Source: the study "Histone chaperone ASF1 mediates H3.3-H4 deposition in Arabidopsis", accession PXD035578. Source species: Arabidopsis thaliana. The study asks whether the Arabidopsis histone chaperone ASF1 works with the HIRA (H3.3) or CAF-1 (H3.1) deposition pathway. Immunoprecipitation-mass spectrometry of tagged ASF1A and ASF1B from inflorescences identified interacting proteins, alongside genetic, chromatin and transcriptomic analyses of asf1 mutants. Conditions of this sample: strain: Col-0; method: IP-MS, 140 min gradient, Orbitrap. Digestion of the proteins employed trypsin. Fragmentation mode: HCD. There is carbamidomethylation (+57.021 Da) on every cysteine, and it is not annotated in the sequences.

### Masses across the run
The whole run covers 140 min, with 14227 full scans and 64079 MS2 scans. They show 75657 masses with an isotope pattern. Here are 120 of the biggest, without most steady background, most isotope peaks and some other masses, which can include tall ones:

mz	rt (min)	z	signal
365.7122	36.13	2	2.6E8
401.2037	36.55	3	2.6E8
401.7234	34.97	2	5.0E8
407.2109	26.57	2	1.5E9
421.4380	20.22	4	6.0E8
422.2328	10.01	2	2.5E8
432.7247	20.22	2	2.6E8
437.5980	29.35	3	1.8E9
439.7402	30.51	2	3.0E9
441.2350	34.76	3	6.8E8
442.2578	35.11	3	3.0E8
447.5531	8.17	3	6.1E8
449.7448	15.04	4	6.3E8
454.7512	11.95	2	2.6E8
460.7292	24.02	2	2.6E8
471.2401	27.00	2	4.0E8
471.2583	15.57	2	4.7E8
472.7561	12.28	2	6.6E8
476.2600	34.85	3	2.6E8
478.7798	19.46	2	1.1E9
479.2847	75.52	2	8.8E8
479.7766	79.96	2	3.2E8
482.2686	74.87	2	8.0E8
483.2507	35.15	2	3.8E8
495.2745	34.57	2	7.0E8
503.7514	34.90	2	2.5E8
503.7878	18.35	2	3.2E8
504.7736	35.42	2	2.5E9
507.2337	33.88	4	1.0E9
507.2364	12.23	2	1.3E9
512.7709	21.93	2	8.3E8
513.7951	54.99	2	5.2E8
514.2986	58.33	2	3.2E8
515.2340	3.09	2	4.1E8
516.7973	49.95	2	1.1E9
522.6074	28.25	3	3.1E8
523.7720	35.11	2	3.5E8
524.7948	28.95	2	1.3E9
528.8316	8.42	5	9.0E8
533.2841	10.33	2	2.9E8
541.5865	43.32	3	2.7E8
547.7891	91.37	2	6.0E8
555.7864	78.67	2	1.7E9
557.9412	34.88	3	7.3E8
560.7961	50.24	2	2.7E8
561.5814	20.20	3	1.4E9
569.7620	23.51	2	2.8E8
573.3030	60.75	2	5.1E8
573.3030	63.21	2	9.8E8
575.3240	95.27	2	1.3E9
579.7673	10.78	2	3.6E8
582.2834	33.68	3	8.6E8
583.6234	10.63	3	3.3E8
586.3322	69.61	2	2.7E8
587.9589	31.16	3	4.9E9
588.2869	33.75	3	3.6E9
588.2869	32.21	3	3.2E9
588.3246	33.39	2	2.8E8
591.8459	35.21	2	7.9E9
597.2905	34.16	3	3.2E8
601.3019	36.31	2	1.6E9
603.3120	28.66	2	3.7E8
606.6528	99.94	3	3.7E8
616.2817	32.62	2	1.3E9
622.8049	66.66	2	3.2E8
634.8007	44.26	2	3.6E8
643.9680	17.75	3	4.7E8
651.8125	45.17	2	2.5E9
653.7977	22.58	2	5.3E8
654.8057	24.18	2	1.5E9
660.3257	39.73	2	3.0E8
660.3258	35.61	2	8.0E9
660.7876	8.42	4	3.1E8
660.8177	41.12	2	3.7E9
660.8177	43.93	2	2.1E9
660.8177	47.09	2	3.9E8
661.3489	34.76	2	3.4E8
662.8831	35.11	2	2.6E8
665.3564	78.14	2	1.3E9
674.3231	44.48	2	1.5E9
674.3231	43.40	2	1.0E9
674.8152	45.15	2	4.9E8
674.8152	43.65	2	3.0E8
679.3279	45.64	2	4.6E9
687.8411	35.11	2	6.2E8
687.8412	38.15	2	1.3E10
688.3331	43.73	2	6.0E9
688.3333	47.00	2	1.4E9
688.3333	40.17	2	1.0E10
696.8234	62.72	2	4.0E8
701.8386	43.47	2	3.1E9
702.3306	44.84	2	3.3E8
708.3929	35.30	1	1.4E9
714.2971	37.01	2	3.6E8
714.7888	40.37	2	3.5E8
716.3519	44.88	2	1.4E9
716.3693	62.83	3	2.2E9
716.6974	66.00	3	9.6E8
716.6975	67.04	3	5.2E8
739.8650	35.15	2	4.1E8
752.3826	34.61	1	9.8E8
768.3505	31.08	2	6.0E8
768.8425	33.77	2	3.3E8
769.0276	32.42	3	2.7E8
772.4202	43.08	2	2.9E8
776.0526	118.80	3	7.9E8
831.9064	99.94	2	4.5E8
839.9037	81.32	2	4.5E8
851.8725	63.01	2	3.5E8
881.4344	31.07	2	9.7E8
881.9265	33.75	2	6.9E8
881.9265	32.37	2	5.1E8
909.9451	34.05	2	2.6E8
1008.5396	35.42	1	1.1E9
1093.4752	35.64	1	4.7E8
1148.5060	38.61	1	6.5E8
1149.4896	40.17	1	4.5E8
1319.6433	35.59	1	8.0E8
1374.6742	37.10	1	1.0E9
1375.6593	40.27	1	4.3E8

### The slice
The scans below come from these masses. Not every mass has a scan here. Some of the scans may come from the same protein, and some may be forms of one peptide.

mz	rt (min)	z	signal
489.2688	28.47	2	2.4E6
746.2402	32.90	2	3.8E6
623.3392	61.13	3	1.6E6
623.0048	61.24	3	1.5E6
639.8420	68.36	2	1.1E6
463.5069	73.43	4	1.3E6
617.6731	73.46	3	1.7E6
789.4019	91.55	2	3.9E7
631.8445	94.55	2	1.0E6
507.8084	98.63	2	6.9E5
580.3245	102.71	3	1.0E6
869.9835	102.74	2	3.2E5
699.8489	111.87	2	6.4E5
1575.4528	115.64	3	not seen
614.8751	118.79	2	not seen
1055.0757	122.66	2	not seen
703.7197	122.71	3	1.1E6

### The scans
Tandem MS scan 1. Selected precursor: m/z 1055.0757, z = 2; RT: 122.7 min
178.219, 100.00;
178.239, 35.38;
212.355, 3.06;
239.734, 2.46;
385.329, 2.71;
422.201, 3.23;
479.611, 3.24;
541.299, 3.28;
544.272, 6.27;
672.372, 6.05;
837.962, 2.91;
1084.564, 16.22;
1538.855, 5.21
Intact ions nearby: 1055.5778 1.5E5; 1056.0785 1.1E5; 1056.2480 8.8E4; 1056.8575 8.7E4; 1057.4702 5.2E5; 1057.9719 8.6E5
What each peak is: [(544.272, "y5"), (672.372, "y6"), (1084.564, "y10"), (1538.855, "y14")]
Likeliest peptide: ELQSILDLLPVTDKPNEGK
Est. probability: 60%
Runners-up: -
Source protein: DEAD-box ATP-dependent RNA helicase 13 (RH13, Q93Y39), if the peptide is right

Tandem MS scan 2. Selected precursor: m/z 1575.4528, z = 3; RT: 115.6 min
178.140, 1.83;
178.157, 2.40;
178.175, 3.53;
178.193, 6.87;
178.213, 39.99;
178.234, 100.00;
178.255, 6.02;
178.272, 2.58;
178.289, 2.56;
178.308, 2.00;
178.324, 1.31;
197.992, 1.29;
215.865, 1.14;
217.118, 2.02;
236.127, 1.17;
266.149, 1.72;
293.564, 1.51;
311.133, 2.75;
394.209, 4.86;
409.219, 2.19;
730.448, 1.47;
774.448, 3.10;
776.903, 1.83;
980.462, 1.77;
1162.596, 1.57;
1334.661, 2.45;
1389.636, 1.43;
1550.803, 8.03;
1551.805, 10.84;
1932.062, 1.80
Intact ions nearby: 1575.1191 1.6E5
What each peak is: -
Likeliest peptide: not identified

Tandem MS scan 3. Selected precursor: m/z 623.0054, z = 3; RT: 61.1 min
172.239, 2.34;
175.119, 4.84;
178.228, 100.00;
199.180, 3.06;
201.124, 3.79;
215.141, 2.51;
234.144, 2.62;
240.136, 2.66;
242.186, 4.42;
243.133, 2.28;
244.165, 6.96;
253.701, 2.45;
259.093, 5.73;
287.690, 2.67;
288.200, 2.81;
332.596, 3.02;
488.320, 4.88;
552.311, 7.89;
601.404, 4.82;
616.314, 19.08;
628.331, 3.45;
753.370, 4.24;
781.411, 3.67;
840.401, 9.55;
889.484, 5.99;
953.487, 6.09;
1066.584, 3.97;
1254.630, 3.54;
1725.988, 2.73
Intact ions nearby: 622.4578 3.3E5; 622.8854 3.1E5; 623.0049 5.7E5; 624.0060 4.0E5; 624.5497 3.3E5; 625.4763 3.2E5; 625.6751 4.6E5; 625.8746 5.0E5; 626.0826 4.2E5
What each peak is: [(242.186, "b2"), (244.165, "y2"), (552.311, "y5-CH4SO"), (616.314, "y5"), (753.370, "y6"), (840.401, "y7"), (889.484, "y8-CH4SO"), (953.487, "y8")]
Likeliest peptide: LKEELSTLLSHPM(+15.99)QPK
Est. probability: 99%
Runners-up: -
Source protein: DEAD-box ATP-dependent RNA helicase 13 (RH13, Q93Y39)

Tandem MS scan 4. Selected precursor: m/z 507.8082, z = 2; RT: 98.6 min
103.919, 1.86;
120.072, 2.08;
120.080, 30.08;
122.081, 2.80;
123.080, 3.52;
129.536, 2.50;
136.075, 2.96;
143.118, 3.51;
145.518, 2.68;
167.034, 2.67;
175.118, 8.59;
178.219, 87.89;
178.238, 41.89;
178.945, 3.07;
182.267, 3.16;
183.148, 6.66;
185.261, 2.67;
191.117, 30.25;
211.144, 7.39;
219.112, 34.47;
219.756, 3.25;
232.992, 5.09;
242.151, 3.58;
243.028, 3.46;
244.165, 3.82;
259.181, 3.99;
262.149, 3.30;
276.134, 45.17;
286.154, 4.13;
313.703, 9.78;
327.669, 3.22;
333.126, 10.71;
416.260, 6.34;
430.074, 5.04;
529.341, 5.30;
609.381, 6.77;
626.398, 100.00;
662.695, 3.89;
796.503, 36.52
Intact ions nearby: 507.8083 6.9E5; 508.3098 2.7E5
What each peak is: [(120.080, "F immonium"), (175.118, "y1"), (183.148, "internal LP-CO"), (191.117, "a2"), (211.144, "internal LP"), (219.112, "b2"), (242.151, "internal LQ"), (276.134, "b3"), (286.154, "y2-NH3"), (313.703, "y5²⁺"), (416.260, "y3"), (529.341, "y4"), (626.398, "y5"), (796.503, "y7")]
Likeliest peptide: AFGLPILQR
Est. probability: 99%
Runners-up: -
Source protein: DEAD-box ATP-dependent RNA helicase 13 (RH13, Q93Y39)

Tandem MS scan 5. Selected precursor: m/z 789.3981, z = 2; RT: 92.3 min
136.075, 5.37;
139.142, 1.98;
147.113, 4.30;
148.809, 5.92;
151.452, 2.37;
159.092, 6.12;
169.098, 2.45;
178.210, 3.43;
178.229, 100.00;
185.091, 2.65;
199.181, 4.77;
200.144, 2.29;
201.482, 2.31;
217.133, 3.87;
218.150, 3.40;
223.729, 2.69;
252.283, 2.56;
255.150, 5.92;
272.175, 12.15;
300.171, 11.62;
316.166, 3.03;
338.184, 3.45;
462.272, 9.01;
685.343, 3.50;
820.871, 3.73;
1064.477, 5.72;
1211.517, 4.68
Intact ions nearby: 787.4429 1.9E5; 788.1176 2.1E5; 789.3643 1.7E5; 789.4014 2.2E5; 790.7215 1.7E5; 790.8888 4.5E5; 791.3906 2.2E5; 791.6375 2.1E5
What each peak is: -
Likeliest peptide: unidentified

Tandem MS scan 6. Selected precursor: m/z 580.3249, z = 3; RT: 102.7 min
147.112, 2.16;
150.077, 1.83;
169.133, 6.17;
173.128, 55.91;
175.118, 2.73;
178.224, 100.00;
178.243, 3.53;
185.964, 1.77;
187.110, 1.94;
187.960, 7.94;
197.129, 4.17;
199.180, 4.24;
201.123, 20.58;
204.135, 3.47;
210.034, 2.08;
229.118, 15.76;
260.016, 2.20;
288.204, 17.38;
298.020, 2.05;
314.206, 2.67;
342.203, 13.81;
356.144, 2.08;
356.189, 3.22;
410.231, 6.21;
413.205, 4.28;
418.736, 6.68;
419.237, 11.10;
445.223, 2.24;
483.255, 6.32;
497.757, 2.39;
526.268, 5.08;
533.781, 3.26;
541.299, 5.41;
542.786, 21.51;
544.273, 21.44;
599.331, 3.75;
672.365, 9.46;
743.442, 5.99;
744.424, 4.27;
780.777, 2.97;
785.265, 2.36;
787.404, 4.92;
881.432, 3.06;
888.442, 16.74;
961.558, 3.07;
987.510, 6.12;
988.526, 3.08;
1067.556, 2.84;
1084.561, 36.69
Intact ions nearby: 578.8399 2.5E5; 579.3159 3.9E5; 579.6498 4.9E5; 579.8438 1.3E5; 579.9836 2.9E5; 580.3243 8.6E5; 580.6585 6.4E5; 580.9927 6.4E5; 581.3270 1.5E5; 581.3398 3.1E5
What each peak is: [(147.112, "y1"), (169.133, "internal PV-CO"), (173.128, "a2"), (187.110, "y2-NH3"), (197.129, "internal PV"), (201.123, "b2"), (204.135, "y2"), (229.118, "internal LD"), (314.206, "b3"), (342.203, "internal ILD"), (413.205, "internal PVTD"), (526.268, "y5-H2O"), (533.781, "y10-H2O²⁺"), (541.299, "internal PVTDK"), (542.786, "y10²⁺"), (544.273, "y5"), (599.331, "y11²⁺"), (672.365, "y6"), (787.404, "y7"), (888.442, "y8"), (987.510, "y9"), (1084.561, "y10")]
Likeliest peptide: SILDLLPVTDKPNEGK
Est. probability: 99%
Runners-up: -
Source protein: DEAD-box ATP-dependent RNA helicase 13 (RH13, Q93Y39)

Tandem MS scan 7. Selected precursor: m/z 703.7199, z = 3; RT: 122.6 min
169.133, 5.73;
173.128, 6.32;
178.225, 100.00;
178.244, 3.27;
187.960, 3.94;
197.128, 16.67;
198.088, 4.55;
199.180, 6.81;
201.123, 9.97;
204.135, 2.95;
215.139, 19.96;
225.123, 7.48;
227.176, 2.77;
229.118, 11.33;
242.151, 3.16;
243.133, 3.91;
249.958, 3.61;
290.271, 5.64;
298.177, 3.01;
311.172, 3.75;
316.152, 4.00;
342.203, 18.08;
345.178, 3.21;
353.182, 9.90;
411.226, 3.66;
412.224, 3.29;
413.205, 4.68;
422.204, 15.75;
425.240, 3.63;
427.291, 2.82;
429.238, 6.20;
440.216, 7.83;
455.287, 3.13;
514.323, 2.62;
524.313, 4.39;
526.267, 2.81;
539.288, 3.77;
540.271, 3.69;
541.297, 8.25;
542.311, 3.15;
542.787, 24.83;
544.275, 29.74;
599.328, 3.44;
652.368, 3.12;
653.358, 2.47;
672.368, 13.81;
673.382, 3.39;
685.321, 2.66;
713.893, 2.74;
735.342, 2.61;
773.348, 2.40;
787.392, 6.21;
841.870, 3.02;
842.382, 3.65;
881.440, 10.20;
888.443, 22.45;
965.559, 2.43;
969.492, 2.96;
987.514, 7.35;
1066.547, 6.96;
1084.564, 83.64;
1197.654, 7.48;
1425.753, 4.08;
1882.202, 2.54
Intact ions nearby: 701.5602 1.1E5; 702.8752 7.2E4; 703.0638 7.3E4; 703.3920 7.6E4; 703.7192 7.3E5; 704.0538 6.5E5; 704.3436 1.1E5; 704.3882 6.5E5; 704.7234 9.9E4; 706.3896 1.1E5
Against scan 6, this peptide measures about 370.19 Da heavier. Recurring here: that scan's y5, y6, y7, y8, y9, y10, y10²⁺ and y11²⁺.
What each peak is: [(169.133, "internal PV-CO"), (173.128, "internal SI-CO"), (197.128, "internal PV"), (199.180, "internal IL-CO"), (201.123, "internal SI"), (204.135, "y2"), (215.139, "a2"), (225.123, "b2-H2O"), (227.176, "internal IL"), (229.118, "internal LD"), (242.151, "internal LQ"), (243.133, "b2"), (298.177, "internal PVT"), (316.152, "y3-NH3"), (342.203, "internal ILD"), (345.178, "internal TDK"), (353.182, "b3-H2O"), (413.205, "internal PVTD"), (429.238, "internal SILD"), (440.216, "b4-H2O"), (455.287, "internal ILDL"), (526.267, "y5-H2O"), (541.297, "internal PVTDK"), (542.787, "y10²⁺"), (544.275, "y5"), (599.328, "y11²⁺"), (672.368, "y6"), (787.392, "y7"), (888.443, "y8"), (969.492, "y9-H2O"), (987.514, "y9"), (1066.547, "y10-H2O"), (1084.564, "y10"), (1197.654, "y11"), (1425.753, "y13")]
Likeliest peptide: ELQSILDLLPVTDKPNEGK
Est. probability: 99%
Runners-up: -
Source protein: DEAD-box ATP-dependent RNA helicase 13 (RH13, Q93Y39)

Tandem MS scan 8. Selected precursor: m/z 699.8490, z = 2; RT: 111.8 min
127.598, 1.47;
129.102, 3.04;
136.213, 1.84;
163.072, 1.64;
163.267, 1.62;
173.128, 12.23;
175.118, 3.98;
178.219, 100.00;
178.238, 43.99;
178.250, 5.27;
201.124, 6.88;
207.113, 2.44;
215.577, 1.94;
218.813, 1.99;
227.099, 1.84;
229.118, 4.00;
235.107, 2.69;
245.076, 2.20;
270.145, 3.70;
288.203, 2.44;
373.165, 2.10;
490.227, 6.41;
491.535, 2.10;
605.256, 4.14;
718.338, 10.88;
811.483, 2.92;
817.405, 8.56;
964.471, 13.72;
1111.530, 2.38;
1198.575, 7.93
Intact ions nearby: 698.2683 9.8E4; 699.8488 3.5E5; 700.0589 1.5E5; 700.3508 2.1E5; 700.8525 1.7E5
What each peak is: [(173.128, "a2"), (175.118, "y1"), (201.124, "b2"), (270.145, "b3-H2O"), (490.227, "y4"), (605.256, "y5"), (718.338, "y6"), (817.405, "y7"), (964.471, "y8"), (1111.530, "y9"), (1198.575, "y10")]
Likeliest peptide: SLSFFVLDEADR
Est. probability: 99%
Runners-up: -
Source protein: DEAD-box ATP-dependent RNA helicase 13 (RH13, Q93Y39)

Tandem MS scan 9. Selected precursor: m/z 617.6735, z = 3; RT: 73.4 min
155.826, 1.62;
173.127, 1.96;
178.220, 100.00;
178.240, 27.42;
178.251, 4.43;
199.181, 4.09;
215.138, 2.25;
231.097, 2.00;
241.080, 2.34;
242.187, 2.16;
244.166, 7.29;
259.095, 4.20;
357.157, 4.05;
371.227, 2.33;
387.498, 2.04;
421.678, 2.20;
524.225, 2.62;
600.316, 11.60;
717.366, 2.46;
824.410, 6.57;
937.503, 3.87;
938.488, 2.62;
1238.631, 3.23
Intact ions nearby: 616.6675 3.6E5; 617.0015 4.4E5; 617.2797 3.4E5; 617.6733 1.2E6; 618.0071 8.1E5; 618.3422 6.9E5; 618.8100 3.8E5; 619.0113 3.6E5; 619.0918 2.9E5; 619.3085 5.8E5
Against scan 3, the neutral mass is about 16.00 Da lighter. Recurring here: scan 3's b2 and y2. Shifted by that mass: scan 3's y5 to 600.316, y7 to 824.410, y8 to 937.503.
What each peak is: [(242.187, "b2"), (244.166, "y2"), (371.227, "b3"), (600.316, "y5"), (824.410, "y7"), (937.503, "y8")]
Likeliest peptide: LKEELSTLLSHPMQPK
Est. probability: 90%
Runners-up: -
Source protein: DEAD-box ATP-dependent RNA helicase 13 (RH13, Q93Y39)

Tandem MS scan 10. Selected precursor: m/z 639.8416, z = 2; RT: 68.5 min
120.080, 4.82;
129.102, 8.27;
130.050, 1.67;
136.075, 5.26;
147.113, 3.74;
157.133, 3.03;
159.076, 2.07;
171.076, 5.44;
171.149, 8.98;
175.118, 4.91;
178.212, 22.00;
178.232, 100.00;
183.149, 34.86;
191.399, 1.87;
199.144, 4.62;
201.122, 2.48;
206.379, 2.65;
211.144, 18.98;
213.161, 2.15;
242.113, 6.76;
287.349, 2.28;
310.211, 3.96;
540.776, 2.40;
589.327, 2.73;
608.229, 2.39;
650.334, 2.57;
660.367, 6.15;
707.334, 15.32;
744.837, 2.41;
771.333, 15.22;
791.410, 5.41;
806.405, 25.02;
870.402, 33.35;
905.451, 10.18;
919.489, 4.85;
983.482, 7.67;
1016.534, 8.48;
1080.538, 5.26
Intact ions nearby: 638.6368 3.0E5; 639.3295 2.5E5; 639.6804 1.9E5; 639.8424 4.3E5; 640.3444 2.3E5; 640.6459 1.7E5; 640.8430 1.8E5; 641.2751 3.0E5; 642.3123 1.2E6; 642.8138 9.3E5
What each peak is: [(120.080, "F immonium"), (129.102, "y1-H2O"), (147.113, "y1"), (171.149, "a2"), (199.144, "b2"), (310.211, "internal VPI"), (540.776, "y10²⁺"), (707.334, "y7-CH4SO"), (771.333, "y7"), (806.405, "y8-CH4SO"), (870.402, "y8"), (919.489, "y9-CH4SO"), (983.482, "y9"), (1016.534, "y10-CH4SO"), (1080.538, "y10")]
Likeliest peptide: VVPIVGGM(+15.99)FSEK
Est. probability: 90%
Runners-up: -
Source protein: DEAD-box ATP-dependent RNA helicase 13 (RH13, Q93Y39)

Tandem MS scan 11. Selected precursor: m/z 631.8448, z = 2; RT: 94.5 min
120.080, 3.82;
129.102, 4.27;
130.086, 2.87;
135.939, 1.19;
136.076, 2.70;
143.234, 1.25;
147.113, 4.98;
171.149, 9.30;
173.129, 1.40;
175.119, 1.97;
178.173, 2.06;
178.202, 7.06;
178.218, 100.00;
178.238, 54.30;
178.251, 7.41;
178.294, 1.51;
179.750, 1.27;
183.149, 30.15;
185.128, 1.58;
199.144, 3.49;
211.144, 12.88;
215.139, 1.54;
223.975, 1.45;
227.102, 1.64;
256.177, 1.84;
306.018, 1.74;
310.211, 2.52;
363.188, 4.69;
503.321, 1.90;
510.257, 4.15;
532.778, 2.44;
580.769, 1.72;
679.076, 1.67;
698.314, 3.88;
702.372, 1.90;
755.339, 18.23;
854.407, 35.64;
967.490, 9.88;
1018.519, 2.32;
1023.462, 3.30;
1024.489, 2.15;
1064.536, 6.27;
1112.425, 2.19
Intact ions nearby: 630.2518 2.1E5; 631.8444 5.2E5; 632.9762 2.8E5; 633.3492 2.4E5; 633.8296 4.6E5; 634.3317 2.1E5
Compared with scan 10, this peptide measures about 15.99 Da lighter. Recurring here: scan 10's b2 and y1. Shifted by that mass, divided by the ion's charge: that scan's y7 to 755.339, y8 to 854.407, y9 to 967.490, y10 to 1064.536, y10²⁺ to 532.778.
What each peak is: [(120.080, "F immonium"), (129.102, "y1-H2O"), (130.086, "y1-NH3"), (147.113, "y1"), (171.149, "a2"), (199.144, "b2"), (310.211, "internal VPI"), (363.188, "y3"), (510.257, "y4"), (532.778, "y10²⁺"), (698.314, "y6"), (755.339, "y7"), (854.407, "y8"), (967.490, "y9"), (1064.536, "y10")]
Likeliest peptide: VVPIVGGMFSEK
Est. probability: 99%
Runners-up: -
Source protein: DEAD-box ATP-dependent RNA helicase 13 (RH13, Q93Y39)

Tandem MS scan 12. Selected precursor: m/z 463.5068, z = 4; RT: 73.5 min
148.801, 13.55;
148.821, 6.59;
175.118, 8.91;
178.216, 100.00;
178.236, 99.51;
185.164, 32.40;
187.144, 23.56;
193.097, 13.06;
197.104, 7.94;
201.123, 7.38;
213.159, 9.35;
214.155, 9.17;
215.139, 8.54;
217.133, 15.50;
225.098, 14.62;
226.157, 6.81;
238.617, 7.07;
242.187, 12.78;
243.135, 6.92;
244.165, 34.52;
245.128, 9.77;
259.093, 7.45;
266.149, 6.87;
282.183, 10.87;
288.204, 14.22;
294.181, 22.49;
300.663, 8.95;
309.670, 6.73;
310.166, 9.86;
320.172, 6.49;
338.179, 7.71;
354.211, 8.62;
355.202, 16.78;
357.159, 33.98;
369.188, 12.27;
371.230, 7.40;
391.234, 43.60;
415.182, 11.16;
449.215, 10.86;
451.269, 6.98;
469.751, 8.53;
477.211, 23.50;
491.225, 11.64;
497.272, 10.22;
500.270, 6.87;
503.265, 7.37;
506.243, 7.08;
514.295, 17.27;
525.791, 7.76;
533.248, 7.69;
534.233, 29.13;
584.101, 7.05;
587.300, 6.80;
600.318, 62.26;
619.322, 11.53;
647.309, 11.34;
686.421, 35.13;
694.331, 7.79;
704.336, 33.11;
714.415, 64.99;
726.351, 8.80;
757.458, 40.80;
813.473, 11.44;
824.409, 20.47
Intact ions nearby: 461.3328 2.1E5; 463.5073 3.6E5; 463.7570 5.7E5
Same neutral mass as scan 9, at another charge and at about the same time. The peaks in common include scan 9's b2, b3, y2, y5 and y7.
What each peak is: [(226.157, "y2-H2O"), (242.187, "b2"), (244.165, "y2"), (300.663, "y5²⁺"), (354.211, "y3-H2O"), (369.188, "y6²⁺"), (371.230, "b3"), (500.270, "b4"), (503.265, "y4"), (525.791, "y9²⁺"), (600.318, "y5"), (824.409, "y7")]
Likeliest peptide: LKEELSTLLSHPMQPK
Est. probability: 99%
Runners-up: -
Source protein: DEAD-box ATP-dependent RNA helicase 13 (RH13, Q93Y39)

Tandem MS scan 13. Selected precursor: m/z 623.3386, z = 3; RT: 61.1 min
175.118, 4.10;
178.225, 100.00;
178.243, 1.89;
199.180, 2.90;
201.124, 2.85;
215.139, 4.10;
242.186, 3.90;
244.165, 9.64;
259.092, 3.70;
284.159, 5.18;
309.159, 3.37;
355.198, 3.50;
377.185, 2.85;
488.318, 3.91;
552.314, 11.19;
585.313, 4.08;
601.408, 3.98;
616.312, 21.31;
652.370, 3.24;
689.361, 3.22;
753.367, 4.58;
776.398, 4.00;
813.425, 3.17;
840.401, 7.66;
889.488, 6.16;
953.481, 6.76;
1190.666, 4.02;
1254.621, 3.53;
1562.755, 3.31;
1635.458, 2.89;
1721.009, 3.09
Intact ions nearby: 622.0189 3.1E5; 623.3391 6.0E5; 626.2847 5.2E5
What each peak is: [(242.186, "b2"), (244.165, "y2"), (355.198, "y3-NH3"), (377.185, "y6²⁺"), (552.314, "y5-CH4SO"), (616.312, "y5"), (753.367, "y6"), (776.398, "y7-CH4SO"), (813.425, "y14²⁺"), (840.401, "y7"), (889.488, "y8-CH4SO"), (953.481, "y8")]
Likeliest peptide: LKEELSTLLSHPM(+15.99)QPK via the M+1 peak
Est. probability: 90%
Runners-up: -
Source protein: DEAD-box ATP-dependent RNA helicase 13 (RH13, Q93Y39)

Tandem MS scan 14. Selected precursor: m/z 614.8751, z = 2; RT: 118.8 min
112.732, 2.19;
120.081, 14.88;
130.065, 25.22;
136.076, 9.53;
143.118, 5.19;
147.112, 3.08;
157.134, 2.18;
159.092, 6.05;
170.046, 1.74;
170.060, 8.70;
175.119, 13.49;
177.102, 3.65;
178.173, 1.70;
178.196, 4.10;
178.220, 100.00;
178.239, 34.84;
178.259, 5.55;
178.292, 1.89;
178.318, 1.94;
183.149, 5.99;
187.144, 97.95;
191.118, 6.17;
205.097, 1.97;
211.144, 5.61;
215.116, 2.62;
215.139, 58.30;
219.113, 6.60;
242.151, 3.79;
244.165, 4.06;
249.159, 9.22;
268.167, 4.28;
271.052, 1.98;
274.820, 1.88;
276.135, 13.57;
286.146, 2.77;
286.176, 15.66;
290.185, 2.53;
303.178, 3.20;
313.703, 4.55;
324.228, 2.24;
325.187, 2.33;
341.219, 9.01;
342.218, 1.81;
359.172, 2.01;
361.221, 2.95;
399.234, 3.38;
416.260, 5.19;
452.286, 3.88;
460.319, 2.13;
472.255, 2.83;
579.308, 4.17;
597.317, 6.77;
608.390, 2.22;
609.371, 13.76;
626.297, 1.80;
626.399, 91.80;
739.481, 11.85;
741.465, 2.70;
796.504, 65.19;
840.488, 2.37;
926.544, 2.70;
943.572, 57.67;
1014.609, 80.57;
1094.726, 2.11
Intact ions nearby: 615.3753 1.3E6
Compared with scan 4, the neutral mass is about 214.13 Da heavier. Recurring here: scan 4's y1, y3, y5, y5²⁺ and y7.
What each peak is: [(120.081, "F immonium"), (175.119, "y1"), (177.102, "internal FG-CO"), (183.149, "internal LP-CO"), (187.144, "a2"), (191.118, "internal AF-CO"), (205.097, "internal FG"), (211.144, "internal LP"), (215.139, "b2"), (219.113, "internal AF"), (242.151, "internal LQ"), (268.167, "b3-H2O"), (276.135, "internal AFG"), (286.176, "b3"), (303.178, "y2"), (313.703, "y5²⁺"), (324.228, "internal LPI"), (399.234, "y3-NH3"), (416.260, "y3"), (452.286, "internal PILQ"), (472.255, "b5-H2O"), (609.371, "y5-NH3"), (626.399, "y5"), (739.481, "y6"), (796.504, "y7"), (926.544, "y8-NH3"), (943.572, "y8"), (1014.609, "y9")]
Likeliest peptide: TLAFGLPILQR
Est. probability: 99%
Runners-up: -
Source protein: DEAD-box ATP-dependent RNA helicase 13 (RH13, Q93Y39)

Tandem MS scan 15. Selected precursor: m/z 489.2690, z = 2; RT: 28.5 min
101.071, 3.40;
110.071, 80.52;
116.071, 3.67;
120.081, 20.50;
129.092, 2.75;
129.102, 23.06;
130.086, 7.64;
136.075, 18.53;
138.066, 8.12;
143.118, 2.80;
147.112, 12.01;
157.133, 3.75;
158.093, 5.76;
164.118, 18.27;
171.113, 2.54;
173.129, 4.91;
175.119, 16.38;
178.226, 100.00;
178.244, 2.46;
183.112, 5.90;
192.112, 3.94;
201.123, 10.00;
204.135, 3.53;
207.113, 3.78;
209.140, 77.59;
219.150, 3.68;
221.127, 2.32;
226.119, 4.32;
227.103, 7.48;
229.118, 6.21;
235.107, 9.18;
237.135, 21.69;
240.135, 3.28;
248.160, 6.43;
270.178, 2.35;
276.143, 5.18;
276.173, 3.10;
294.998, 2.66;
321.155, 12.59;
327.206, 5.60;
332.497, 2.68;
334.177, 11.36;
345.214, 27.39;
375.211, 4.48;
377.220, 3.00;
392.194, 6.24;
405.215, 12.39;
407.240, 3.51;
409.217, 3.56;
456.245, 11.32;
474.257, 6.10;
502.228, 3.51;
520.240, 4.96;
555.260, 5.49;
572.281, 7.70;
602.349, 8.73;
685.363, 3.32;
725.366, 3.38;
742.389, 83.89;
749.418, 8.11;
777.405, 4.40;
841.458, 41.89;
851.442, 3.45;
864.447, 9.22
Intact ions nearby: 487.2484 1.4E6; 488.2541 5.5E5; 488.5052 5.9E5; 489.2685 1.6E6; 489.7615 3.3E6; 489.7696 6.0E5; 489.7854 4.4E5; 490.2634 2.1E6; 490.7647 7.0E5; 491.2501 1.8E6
What each peak is: [(120.081, "F immonium"), (129.102, "y1-H2O"), (130.086, "y1-NH3"), (147.112, "y1"), (201.123, "a2"), (229.118, "b2"), (248.160, "y2"), (327.206, "y3-H2O"), (345.214, "y3"), (375.211, "y6²⁺"), (456.245, "y4-H2O"), (474.257, "y4"), (602.349, "y5"), (749.418, "y6"), (864.447, "y7")]
Likeliest peptide: LDFKEPTK
Est. probability: 99%
Runners-up: -
Source protein: DEAD-box ATP-dependent RNA helicase 13 (RH13, Q93Y39)

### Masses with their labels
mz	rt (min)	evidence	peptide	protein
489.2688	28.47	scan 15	LDFKEPTK	RH13
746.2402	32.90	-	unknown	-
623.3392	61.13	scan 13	LKEELSTLLSHPM(+15.99)QPK via the M+1 peak	RH13
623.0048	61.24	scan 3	LKEELSTLLSHPM(+15.99)QPK	RH13
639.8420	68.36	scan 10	VVPIVGGM(+15.99)FSEK	RH13
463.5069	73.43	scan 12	LKEELSTLLSHPMQPK	RH13
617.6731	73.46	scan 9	LKEELSTLLSHPMQPK	RH13
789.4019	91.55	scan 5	unknown	-
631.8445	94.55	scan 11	VVPIVGGMFSEK	RH13
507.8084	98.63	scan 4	AFGLPILQR	RH13
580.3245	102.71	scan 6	SILDLLPVTDKPNEGK	RH13
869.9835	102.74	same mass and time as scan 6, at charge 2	SILDLLPVTDKPNEGK	RH13
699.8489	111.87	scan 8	SLSFFVLDEADR	RH13
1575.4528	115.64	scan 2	unknown	-
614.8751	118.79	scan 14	TLAFGLPILQR	RH13
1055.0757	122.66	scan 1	ELQSILDLLPVTDKPNEGK (uncertain)	RH13, if the peptide is right
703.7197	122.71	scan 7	ELQSILDLLPVTDKPNEGK	RH13

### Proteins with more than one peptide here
- Scans 3, 4, 6, 7, 8, 9, 10, 11, 12, 13, 14 and 15: 8 peptides of DEAD-box ATP-dependent RNA helicase 13 (RH13, Q93Y39). These scans cover residues 208-215, 242-252, 310-321, 356-367, 376-394 and 703-718 of its 826 residues. Scan 1 may belong here too.